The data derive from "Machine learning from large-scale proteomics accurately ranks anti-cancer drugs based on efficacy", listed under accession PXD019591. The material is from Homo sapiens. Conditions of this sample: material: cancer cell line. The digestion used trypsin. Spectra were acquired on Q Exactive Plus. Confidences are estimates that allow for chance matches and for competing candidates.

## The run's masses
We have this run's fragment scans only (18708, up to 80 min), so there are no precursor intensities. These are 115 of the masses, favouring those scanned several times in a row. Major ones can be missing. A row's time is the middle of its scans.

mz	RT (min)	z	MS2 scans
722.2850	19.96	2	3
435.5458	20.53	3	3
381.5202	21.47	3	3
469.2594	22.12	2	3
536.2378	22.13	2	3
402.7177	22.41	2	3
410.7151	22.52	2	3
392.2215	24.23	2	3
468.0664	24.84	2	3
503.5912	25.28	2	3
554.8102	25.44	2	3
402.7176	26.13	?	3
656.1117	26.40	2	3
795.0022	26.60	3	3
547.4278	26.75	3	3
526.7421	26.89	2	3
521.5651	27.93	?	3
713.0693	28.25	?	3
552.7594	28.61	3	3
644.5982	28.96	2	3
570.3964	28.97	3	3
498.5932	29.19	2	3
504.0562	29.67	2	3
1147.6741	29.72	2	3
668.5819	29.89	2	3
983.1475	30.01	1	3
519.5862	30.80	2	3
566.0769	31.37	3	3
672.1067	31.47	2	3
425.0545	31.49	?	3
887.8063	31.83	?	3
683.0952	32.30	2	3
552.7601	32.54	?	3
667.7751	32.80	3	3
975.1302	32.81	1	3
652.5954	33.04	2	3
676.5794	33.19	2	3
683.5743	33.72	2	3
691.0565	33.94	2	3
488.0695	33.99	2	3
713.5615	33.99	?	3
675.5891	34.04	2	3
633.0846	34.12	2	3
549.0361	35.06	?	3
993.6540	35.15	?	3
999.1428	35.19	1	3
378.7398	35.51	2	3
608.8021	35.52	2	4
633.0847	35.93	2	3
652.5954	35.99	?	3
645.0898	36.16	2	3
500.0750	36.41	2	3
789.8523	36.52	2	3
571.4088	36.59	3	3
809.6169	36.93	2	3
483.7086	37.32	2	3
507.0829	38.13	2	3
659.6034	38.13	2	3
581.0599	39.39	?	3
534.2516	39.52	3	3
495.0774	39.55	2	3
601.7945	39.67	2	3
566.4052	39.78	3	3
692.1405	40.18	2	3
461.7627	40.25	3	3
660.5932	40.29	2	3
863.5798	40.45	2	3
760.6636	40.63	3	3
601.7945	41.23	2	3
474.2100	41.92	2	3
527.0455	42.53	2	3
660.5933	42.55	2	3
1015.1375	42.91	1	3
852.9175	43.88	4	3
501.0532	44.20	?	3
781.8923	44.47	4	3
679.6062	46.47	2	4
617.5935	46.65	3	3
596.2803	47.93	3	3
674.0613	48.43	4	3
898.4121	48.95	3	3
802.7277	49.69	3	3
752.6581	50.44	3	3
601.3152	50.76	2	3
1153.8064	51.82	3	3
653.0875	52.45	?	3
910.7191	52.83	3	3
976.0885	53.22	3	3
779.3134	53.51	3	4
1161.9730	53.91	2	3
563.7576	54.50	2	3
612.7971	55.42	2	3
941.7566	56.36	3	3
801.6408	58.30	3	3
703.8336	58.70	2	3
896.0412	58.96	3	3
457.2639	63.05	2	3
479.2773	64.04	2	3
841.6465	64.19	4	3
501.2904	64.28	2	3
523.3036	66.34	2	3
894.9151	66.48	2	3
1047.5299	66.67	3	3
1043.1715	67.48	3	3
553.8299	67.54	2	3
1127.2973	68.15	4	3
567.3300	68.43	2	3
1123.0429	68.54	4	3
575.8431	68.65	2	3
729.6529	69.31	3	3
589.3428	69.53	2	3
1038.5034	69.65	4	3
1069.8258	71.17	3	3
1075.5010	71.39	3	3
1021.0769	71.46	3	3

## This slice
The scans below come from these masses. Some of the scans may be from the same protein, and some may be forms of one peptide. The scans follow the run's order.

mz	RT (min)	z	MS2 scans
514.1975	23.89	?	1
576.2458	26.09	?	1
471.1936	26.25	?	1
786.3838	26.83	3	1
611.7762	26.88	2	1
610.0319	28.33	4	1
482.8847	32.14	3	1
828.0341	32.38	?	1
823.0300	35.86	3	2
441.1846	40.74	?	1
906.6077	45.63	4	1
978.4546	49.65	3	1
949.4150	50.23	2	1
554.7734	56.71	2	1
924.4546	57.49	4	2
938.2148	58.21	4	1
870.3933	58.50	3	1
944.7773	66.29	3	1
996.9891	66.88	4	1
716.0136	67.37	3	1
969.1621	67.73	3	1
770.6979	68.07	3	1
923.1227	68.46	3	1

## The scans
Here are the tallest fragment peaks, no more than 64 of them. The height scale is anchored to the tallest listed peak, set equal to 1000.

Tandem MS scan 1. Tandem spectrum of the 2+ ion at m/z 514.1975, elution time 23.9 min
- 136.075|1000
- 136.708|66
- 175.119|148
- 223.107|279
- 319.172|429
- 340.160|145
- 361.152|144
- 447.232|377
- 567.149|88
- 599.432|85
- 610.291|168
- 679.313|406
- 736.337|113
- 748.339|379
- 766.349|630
Annotation: 175.119: y1, 319.172: y3, 447.232: y4, 610.291: y5, 679.313: y6-H3PO4, 340.160: y6-H3PO4++, 766.349: y7-H3PO4, 223.107: a2, 136.075: imm(Y)
Possible identities:
#1 YSS(ph)YQGSR, 0.98
Source protein: Partitioning defective 3 homolog (PARD3, Q8TEW0)

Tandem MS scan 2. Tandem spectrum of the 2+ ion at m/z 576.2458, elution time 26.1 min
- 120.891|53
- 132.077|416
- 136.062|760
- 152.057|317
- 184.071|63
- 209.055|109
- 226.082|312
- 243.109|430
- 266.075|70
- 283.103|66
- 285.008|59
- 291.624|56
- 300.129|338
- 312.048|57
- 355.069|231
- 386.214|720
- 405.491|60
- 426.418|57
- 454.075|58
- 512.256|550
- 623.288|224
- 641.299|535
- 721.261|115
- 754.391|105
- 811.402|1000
Annotation: 386.214: y4, 243.109: b2, 300.129: b3, 512.256: y6-H3PO4, 641.299: y7-H3PO4, 721.261: y7-H2O, 754.391: y8-H3PO4, 811.402: y9-H3PO4, 226.082: b2-NH3, 283.103: b3-NH3
Possible identities:
#1 NQGIEGS(ph)PGGR, 0.99
Source protein: Coiled-coil domain-containing protein 9B (CCDC9B, Q6ZUT6)

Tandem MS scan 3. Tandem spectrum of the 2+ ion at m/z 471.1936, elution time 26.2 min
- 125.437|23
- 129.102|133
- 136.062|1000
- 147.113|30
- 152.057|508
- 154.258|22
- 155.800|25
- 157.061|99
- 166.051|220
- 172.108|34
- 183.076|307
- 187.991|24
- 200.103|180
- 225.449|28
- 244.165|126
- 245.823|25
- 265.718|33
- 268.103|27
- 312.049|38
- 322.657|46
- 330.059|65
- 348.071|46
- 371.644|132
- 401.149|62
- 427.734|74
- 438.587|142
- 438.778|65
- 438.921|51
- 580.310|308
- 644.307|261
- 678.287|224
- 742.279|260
Annotation: 147.113: y1, 244.165: y2, 742.279: y6, 371.644: y6++, 200.103: b2, 129.102: y1-H2O, 644.307: y6-H3PO4, 678.287: y6-CH4SO, 322.657: y6-H3PO4++, 183.076: b2-NH3, 172.108: a2
Possible identities:
#1 AQPSM(ox)S(ph)PK, 0.55
#2 AQPS(ph)M(ox)SPK, 0.30
Same sequence; the site is what is uncertain.
Source protein: Cytoplasmic 60S subunit biogenesis factor ZNF622 (ZNF622, Q969S3)

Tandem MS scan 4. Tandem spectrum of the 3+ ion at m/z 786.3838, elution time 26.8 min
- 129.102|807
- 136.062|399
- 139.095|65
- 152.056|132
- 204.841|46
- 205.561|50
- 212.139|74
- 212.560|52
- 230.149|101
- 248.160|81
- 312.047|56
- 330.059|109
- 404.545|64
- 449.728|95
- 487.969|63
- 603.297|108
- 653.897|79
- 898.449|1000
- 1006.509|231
Annotation: 248.160: y2, 603.297: y5, 898.449: y8, 449.728: y8++, 230.149: b2, 129.102: y1-H2O, 212.139: b2-H2O, 1006.509: b20-H3PO4++
Possible identities:
#1 TKPTQAAGPSS(ph)PQKPPTPEETK, 0.40
#2 TKPTQAAGPS(ph)SPQKPPTPEETK, 0.10
#3 T(ph)KPTQAAGPSSPQKPPTPEETK, 0.05
#4 anything else, 0.45
Same sequence; the site is what is uncertain.
Source protein: DNA repair protein XRCC1 (XRCC1, P18887), if the peptide is right

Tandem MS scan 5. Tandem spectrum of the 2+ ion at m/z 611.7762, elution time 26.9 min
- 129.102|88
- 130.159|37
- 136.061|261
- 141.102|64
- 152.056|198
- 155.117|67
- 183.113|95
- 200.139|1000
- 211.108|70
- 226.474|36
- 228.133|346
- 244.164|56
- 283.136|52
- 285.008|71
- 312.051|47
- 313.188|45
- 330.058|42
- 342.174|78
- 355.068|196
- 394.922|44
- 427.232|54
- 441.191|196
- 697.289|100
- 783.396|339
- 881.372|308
Annotation: 244.164: y2, 697.289: y6, 881.372: y8, 441.191: y8++, 228.133: b2, 342.174: b3, 129.102: y1-H2O, 313.188: y3-H3PO4, 427.232: y4-H3PO4, 783.396: y8-H3PO4, 211.108: b2-NH3, 200.139: a2
Possible identities:
#1 NINPSTANS(ph)PK, 0.98
Source protein: Transcriptional coactivator YAP1 (YAP1, P46937)

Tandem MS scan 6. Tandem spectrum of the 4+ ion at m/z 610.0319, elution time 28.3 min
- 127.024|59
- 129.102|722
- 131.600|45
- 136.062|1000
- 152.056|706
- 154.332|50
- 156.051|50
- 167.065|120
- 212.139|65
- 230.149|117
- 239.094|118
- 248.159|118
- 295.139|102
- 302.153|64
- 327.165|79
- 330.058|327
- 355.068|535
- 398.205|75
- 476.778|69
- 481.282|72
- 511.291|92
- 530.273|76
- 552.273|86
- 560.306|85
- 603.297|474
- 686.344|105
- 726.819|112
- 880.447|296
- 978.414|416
Annotation: 248.159: y2, 603.297: y5, 302.153: y5++, 978.414: y8, 230.149: b2, 129.102: y1-H2O, 686.344: y6-H3PO4, 880.447: y8-H3PO4, 212.139: b2-H2O, 327.165: internal-PTQ, 398.205: internal-PTQA
Possible identities:
#1 TKPTQAAGPSS(ph)PQKPPT(ph)PEETK, 0.35
#2 TKPTQAAGPS(ph)SPQKPPT(ph)PEETK, 0.10
#3 TKPT(ph)QAAGPSSPQKPPT(ph)PEETK, 0.10
#4 T(ph)KPTQAAGPSSPQKPPT(ph)PEETK, 0.05
#5 anything else, 0.40
Same sequence; the site is what is uncertain.
Source protein: DNA repair protein XRCC1 (XRCC1, P18887), if the peptide is right

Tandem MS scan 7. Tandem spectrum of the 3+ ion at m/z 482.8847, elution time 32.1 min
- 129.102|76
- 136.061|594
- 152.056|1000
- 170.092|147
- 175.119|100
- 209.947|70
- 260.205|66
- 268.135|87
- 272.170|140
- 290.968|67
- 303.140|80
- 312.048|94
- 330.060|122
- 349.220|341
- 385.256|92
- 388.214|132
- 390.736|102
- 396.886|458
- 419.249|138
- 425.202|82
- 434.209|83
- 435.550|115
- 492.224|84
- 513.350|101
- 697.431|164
Annotation: 175.119: y1, 272.170: y2, 385.256: y3, 513.350: y4, 697.431: y6, 349.220: y6++, 390.736: y7-H3PO4++
Possible identities:
#1 TS(ph)AQTT(ph)PSKIPR, 0.45
#2 T(ph)SAQTT(ph)PSKIPR, 0.25
#3 TSAQT(ph)T(ph)PSKIPR, 0.10
#4 TS(ph)AQT(ph)TPSKIPR, 0.05
Same sequence; the site is what is uncertain.
Source protein: Centrosomal protein 43 (CEP43, O95684)

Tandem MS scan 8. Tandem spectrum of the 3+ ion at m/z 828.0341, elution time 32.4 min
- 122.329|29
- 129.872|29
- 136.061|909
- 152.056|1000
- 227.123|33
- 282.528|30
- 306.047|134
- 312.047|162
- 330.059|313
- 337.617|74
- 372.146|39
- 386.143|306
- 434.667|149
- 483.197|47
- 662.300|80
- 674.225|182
Annotation: 662.300: y12++, 674.225: b6
Possible identities:
#1 M(ox)GPDC(cam)PPPPPPPPPNNNNNNNSK, 0.60
#2 anything else, 0.40
Source protein: Isoform 3 of Retrotransposon-derived protein PEG10 (PEG10, Q86TG7-3), if the peptide is right

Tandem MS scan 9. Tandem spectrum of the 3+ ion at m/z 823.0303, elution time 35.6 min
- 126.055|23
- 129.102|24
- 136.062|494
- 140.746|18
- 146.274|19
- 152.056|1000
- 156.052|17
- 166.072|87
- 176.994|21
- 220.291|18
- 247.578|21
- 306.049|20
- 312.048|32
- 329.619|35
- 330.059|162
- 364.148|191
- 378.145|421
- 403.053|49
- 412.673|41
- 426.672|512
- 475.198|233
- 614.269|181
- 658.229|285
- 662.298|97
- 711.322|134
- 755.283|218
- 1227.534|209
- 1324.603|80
Annotation: 1227.534: y11, 614.269: y11++, 711.322: y13++, 658.229: b6, 755.283: b7, 129.102: y1-H2O
Possible identities:
#1 MGPDC(cam)PPPPPPPPPNNNN(deam)NNNSK, 0.10
#2 MGPDC(cam)PPPPPPPPPNNNNN(deam)NNSK, 0.10
#3 MGPDC(cam)PPPPPPPPPNNN(deam)NNNNSK, 0.10
#4 MGPDC(cam)PPPPPPPPPNN(deam)NNNNNSK, 0.10
#5 anything else, 0.60
Same sequence; the site is what is uncertain.
Source protein: Isoform 3 of Retrotransposon-derived protein PEG10 (PEG10, Q86TG7-3), if the peptide is right

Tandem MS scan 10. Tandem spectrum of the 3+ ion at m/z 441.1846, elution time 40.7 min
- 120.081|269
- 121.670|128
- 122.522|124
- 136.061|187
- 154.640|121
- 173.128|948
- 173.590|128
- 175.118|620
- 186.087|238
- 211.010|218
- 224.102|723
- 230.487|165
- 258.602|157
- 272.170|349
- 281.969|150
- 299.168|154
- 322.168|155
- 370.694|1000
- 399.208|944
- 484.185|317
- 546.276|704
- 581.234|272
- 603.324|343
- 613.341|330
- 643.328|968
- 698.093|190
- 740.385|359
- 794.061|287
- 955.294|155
Annotation: 175.118: y1, 399.208: y3, 546.276: y4, 643.328: y5, 322.168: y5++, 740.385: y6, 370.694: y6++, 224.102: b3-H3PO4, 484.185: b5-H3PO4, 581.234: b6-H3PO4, 120.081: imm(F)
Possible identities:
#1 S(ph)PGMEPPFSHR, 0.99
Source protein: Telomerase protein component 1 (TEP1, Q99973)

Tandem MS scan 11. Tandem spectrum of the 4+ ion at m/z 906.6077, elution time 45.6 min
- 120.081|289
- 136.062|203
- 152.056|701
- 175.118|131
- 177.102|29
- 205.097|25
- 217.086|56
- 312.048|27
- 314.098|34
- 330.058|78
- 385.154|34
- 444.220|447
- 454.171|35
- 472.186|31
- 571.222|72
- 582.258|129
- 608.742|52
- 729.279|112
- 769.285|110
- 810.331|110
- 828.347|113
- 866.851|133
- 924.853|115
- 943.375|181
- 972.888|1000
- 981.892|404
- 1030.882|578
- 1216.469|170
Annotation: 175.118: y1, 444.220: y4, 769.285: y7, 924.853: y17++, 1030.882: y19++, 454.171: b5, 729.279: b8, 828.347: b9, 943.375: b10, 472.186: b10++, 1216.469: b13, 608.742: b13++, 981.892: y19-H3PO4++, 810.331: b9-H2O, 571.222: b12-H2O++, 177.102: internal-GF-CO, 205.097: internal-GF, 120.081: imm(F)
Possible identities:
#1 DSGHGSTSVDSEGFSIPDTGSHC(cam)SSEYAASS(ph)PGDR, 0.75
#2 DSGHGSTSVDSEGFSIPDTGSHC(cam)SSEYAAS(ph)SPGDR, 0.15
Same sequence; the site is what is uncertain.
Source protein: Mismatch repair endonuclease PMS2 (PMS2, P54278)

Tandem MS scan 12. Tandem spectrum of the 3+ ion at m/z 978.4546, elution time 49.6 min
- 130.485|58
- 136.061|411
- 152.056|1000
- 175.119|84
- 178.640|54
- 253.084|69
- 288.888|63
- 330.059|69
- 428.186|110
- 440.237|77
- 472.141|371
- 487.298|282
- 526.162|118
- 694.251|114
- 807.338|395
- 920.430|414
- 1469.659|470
Annotation: 487.298: y4, 1469.659: y13, 526.162: b4, 694.251: b6, 807.338: b7, 920.430: b8, 428.186: b4-H3PO4, 440.237: b9-H3PO4++
Possible identities:
#1 RS(ph)SDPALIGLSTSVSDSNFSSEEPSRK, 0.50
#2 RSS(ph)DPALIGLSTSVSDSNFSSEEPSRK, 0.35
Same sequence; the site is what is uncertain.
Source protein: Partitioning defective 3 homolog (PARD3, Q8TEW0)

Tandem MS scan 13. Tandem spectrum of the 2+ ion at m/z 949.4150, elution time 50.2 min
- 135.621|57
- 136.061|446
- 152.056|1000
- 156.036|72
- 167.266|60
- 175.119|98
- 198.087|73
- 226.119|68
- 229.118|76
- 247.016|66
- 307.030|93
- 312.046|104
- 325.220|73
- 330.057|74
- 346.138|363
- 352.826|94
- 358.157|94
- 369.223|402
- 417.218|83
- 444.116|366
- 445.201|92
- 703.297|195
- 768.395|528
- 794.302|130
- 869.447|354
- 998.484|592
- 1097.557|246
Annotation: 175.119: y1, 369.223: y3, 768.395: y7, 869.447: y8, 998.484: y9, 1097.557: y10, 444.116: b3, 346.138: b3-H3PO4, 703.297: b6-H3PO4, 229.118: internal-EV
Possible identities:
#1 S(ph)FEVEEVETPNSTPPR, 0.99
Source protein: Septin-9 (SEPTIN9, Q9UHD8)

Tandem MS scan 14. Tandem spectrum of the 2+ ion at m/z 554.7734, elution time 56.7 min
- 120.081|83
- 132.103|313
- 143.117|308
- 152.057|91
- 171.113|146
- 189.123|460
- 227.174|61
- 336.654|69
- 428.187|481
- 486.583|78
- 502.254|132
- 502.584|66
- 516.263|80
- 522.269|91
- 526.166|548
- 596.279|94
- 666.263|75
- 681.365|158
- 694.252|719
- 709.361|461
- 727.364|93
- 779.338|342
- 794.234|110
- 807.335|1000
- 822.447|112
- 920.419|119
Annotation: 132.103: y1, 189.123: y2, 526.166: b4, 694.252: b6, 807.335: b7, 920.419: b8, 171.113: y2-H2O, 428.187: b4-H3PO4, 596.279: b6-H3PO4, 709.361: b7-H3PO4, 822.447: b8-H3PO4, 779.338: a7, 227.174: internal-LI
Possible identities:
#1 RSS(ph)DPALIGL, 0.55
#2 RS(ph)SDPALIGL, 0.45
Same sequence; the site is what is uncertain.
Source protein: Partitioning defective 3 homolog (PARD3, Q8TEW0)

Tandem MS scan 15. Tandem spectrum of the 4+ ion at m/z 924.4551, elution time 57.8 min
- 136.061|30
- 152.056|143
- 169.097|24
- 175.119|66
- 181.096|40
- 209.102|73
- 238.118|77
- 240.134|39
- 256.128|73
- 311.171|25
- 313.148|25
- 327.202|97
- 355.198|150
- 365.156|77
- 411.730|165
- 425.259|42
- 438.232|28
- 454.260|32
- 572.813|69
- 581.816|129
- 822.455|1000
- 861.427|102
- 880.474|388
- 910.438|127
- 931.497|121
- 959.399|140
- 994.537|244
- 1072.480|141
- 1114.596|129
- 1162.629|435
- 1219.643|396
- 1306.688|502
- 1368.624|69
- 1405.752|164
Annotation: 175.119: y1, 425.259: y3, 822.455: y7, 411.730: y7++, 994.537: y9, 1162.629: y11, 581.816: y11++, 1219.643: y12, 1306.688: y13, 1405.752: y14, 880.474: y18++, 209.102: b2, 959.399: b9, 1072.480: b10, 572.813: y11-H2O++, 365.156: b4-H3PO4, 861.427: b9-H3PO4, 1368.624: b14-H3PO4, 169.097: internal-PA, 238.118: internal-PAS-H2O, 240.134: internal-PAA, 256.128: internal-PAS, 313.148: internal-SGPA, 355.198: internal-PTGV, 438.232: internal-PAATP
Possible identities:
#1 AHSS(ph)PASLQLGAVS(ph)PGTLTPTGVVSGPAATPTAQHLR, 0.50
#2 AHS(ph)SPASLQLGAVS(ph)PGTLTPTGVVSGPAATPTAQHLR, 0.15
#3 AHSSPAS(ph)LQLGAVS(ph)PGTLTPTGVVSGPAATPTAQHLR, 0.10
#4 AHSS(ph)PASLQLGAVSPGTLT(ph)PTGVVSGPAATPTAQHLR, 0.05
#5 anything else, 0.20
Same sequence; the site is what is uncertain.
Source protein: Transcriptional coactivator YAP1 (YAP1, P46937)

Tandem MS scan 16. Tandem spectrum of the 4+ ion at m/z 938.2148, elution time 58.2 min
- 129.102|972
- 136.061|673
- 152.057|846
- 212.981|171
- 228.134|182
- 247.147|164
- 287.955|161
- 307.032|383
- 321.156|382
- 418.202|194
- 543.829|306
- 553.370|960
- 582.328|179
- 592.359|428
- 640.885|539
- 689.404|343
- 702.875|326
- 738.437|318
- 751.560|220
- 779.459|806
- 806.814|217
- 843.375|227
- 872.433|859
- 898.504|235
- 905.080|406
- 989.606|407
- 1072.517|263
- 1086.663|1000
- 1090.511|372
Annotation: none
Possible identities: none found

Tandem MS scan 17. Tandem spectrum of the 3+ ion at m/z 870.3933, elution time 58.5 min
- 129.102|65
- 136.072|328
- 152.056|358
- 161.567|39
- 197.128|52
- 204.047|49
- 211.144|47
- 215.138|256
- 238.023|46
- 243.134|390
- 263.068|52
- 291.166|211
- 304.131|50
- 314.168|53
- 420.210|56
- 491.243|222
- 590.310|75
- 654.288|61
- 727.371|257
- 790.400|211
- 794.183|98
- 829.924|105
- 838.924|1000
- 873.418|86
Annotation: 291.166: y3, 420.210: y4, 491.243: y5, 590.310: y6, 727.371: y7, 790.400: y15++, 838.924: y16++, 243.134: b2, 314.168: b3, 129.102: y1-H2O, 829.924: y16-H2O++, 215.138: a2
Possible identities:
#1 LEASYSDS(ph)PPGEEDLLVHVAEGSK, 0.45
#2 LEASYS(ph)DSPPGEEDLLVHVAEGSK, 0.20
#3 LEAS(ph)YSDSPPGEEDLLVHVAEGSK, 0.15
#4 LEASY(ph)SDSPPGEEDLLVHVAEGSK, 0.10
Same sequence; the site is what is uncertain.
Source protein: Autophagy-related protein 9A (ATG9A, Q7Z3C6)

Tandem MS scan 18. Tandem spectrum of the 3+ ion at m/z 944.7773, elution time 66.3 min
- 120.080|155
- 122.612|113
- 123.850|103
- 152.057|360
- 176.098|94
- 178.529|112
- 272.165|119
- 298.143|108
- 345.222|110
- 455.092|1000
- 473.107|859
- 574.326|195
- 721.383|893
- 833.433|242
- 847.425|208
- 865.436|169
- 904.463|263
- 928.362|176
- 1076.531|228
Annotation: 345.222: y3, 574.326: y5, 833.433: y7, 904.463: y8, 1076.531: y10, 120.080: imm(F)
Possible identities:
#1 LVAS(ph)LQDSSLEEEQFTAAMQTQGLR, 0.25
#2 LVASLQDSS(ph)LEEEQFTAAMQTQGLR, 0.15
#3 LVASLQDS(ph)SLEEEQFTAAMQTQGLR, 0.15
#4 anything else, 0.45
Same sequence; the site is what is uncertain.
Source protein: GRB10-interacting GYF protein 1 (GIGYF1, O75420), if the peptide is right

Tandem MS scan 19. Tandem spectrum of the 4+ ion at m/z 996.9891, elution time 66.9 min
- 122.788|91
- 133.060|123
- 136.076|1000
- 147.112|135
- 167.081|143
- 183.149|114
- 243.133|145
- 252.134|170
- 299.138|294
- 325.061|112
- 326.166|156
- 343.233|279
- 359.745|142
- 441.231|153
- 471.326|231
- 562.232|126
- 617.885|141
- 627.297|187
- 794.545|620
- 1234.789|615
Annotation: 147.112: y1, 343.233: y3, 471.326: y4, 794.545: y7, 617.885: y11++, 299.138: a2, 441.231: internal-PLTE, 627.297: internal-PTAEEV, 136.076: imm(Y)
Possible identities:
#1 YYPTAEEVYGPEVET(ph)IVQEEDTQPLTEPIIKPVK, 0.15
#2 YYPT(ph)AEEVYGPEVETIVQEEDTQPLTEPIIKPVK, 0.15
#3 YYPTAEEVYGPEVETIVQEEDT(ph)QPLTEPIIKPVK, 0.10
#4 YYPTAEEVY(ph)GPEVETIVQEEDTQPLTEPIIKPVK, 0.10
#5 anything else, 0.50
Same sequence; the site is what is uncertain.
Source protein: 116 kDa U5 small nuclear ribonucleoprotein component (EFTUD2, Q15029), if the peptide is right

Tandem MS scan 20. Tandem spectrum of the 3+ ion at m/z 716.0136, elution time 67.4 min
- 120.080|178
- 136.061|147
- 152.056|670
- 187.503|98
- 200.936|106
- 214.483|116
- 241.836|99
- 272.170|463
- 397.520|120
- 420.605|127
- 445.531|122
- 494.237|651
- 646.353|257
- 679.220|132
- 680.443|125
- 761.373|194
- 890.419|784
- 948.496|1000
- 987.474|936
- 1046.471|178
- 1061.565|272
Annotation: 646.353: y5, 761.373: y6, 890.419: y7, 987.474: y8, 494.237: y8++, 1046.471: b8, 948.496: b8-H3PO4, 1061.565: b9-H3PO4, 120.080: imm(F)
Possible identities:
#1 FRLS(ph)LFSDLPEDTELQR, 0.65
#2 FRLSLFS(ph)DLPEDTELQR, 0.25
Same sequence; the site is what is uncertain.
Source protein: Rhotekin (RTKN, Q9BST9)

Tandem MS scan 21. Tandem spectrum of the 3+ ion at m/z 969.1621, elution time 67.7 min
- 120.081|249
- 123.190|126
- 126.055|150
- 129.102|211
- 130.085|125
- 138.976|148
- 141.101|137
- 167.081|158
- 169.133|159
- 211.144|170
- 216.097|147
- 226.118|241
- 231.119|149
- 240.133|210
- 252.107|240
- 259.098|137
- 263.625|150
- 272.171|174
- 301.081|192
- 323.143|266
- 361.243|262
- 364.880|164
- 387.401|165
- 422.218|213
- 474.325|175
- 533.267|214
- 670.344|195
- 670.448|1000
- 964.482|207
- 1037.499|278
Annotation: 361.243: y3, 474.325: y4, 670.448: y6, 252.107: b2, 323.143: b3, 422.218: b4, 129.102: y1-H2O, 130.085: y1-NH3, 1037.499: b10-H2O, 211.144: internal-IP, 216.097: internal-TN, 120.081: imm(F)
Possible identities:
#1 NHAVLTANFSVTNLS(ph)QTDEIPVLTLK, 0.15
#2 NHAVLTANFS(ph)VTNLSQTDEIPVLTLK, 0.15
#3 NHAVLT(ph)ANFSVTNLSQTDEIPVLTLK, 0.10
#4 NHAVLTANFSVTNLSQT(ph)DEIPVLTLK, 0.10
#5 anything else, 0.50
Same sequence; the site is what is uncertain.
Source protein: Nibrin (NBN, O60934), if the peptide is right

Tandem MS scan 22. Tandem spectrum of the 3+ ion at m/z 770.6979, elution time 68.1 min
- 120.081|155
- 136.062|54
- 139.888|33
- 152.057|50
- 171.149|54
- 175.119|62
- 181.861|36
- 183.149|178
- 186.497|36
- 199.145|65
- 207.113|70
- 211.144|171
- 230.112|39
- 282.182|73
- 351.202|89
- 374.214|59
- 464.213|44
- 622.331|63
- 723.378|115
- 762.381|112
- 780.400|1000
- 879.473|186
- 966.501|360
Annotation: 175.119: y1, 374.214: y3, 622.331: y5, 723.378: y6, 780.400: y7, 879.473: y8, 966.501: y9, 464.213: b4, 207.113: a2, 183.149: internal-PL-CO, 211.144: internal-PL, 230.112: internal-TQ, 282.182: internal-PLA, 120.081: imm(F)
Possible identities:
#1 SFTQSS(ph)PTFPLASVGTTFAQR, 0.55
#2 SFTQSSPT(ph)FPLASVGTTFAQR, 0.15
#3 SFTQS(ph)SPTFPLASVGTTFAQR, 0.10
#4 anything else, 0.20
Same sequence; the site is what is uncertain.
Source protein: RNA-binding protein 20 (RBM20, Q5T481)

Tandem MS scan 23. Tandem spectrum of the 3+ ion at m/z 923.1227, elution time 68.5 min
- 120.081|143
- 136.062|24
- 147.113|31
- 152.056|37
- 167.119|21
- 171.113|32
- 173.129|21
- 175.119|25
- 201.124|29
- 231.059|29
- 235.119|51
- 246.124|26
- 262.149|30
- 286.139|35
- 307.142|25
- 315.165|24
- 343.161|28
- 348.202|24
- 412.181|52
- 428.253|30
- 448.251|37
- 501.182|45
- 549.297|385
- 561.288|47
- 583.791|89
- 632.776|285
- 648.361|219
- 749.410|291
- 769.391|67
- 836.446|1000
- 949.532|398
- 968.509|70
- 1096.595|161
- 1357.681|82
Annotation: 175.119: y1, 262.149: y2, 448.251: y4, 549.297: y5, 648.361: y6, 749.410: y7, 836.446: y8, 949.532: y9, 1096.595: y10, 1357.681: y13, 171.113: b2, 286.139: b3, 343.161: b4, 315.165: a4, 173.129: internal-LS-CO, 201.124: internal-LS, 235.119: internal-PH, 348.202: internal-LPH, 120.081: imm(F)
Possible identities:
#1 IGDGLS(ph)PLPHLTESSSFLSTVTSVSR, 0.85
#2 IGDGLSPLPHLT(ph)ESSSFLSTVTSVSR, 0.10
Same sequence; the site is what is uncertain.
Source protein: Microtubule cross-linking factor 1 (MTCL1, Q9Y4B5)

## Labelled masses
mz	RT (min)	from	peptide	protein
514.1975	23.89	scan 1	YSS(ph)YQGSR	PARD3
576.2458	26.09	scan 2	NQGIEGS(ph)PGGR	CCDC9B
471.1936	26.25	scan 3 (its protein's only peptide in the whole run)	AQPSM(ox)S(ph)PK (site uncertain)	ZNF622 (rests on one peptide)
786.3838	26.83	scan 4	TKPTQAAGPSS(ph)PQKPPTPEETK (only a guess)	XRCC1, if the peptide is right
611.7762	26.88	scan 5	NINPSTANS(ph)PK	YAP1
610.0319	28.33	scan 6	TKPTQAAGPSS(ph)PQKPPT(ph)PEETK (only a guess)	XRCC1, if the peptide is right
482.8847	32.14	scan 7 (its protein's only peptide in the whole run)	TS(ph)AQTT(ph)PSKIPR (site uncertain)	CEP43 (rests on one peptide)
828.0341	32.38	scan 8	M(ox)GPDC(cam)PPPPPPPPPNNNNNNNSK (uncertain)	PEG10, if the peptide is right
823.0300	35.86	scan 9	MGPDC(cam)PPPPPPPPPNNNN(deam)NNNSK (only a guess)	PEG10, if the peptide is right
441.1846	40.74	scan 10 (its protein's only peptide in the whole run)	S(ph)PGMEPPFSHR	TEP1 (rests on one peptide)
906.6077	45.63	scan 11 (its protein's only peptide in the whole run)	DSGHGSTSVDSEGFSIPDTGSHC(cam)SSEYAASS(ph)PGDR (site uncertain)	PMS2 (rests on one peptide)
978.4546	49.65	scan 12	RS(ph)SDPALIGLSTSVSDSNFSSEEPSRK (site uncertain)	PARD3
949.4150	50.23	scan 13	S(ph)FEVEEVETPNSTPPR	SEPTIN9
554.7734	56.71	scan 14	RSS(ph)DPALIGL (site uncertain)	PARD3
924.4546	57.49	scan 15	AHSS(ph)PASLQLGAVS(ph)PGTLTPTGVVSGPAATPTAQHLR (site uncertain)	YAP1
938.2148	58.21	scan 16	not assigned	-
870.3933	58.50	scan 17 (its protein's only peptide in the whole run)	LEASYSDS(ph)PPGEEDLLVHVAEGSK (site uncertain)	ATG9A (rests on one peptide)
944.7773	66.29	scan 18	LVAS(ph)LQDSSLEEEQFTAAMQTQGLR (only a guess)	GIGYF1, if the peptide is right
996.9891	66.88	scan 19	YYPTAEEVYGPEVET(ph)IVQEEDTQPLTEPIIKPVK (only a guess)	EFTUD2, if the peptide is right
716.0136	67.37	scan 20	FRLS(ph)LFSDLPEDTELQR (site uncertain)	RTKN
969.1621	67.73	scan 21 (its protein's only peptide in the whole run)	NHAVLTANFSVTNLS(ph)QTDEIPVLTLK (only a guess)	NBN, if the peptide is right (rests on one peptide)
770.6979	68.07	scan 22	SFTQSS(ph)PTFPLASVGTTFAQR (site uncertain)	RBM20
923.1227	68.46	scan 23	IGDGLS(ph)PLPHLTESSSFLSTVTSVSR (site uncertain)	MTCL1

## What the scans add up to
- Scans 1, 12 and 14: 3 peptides of Partitioning defective 3 homolog (PARD3, Q8TEW0). These scans cover residues 142-168 and 1259-1266 of its 1356 residues.
- Scans 5 and 15: 2 peptides of Transcriptional coactivator YAP1 (YAP1, P46937). These scans cover residues 125-161 and 332-342 of its 504 residues.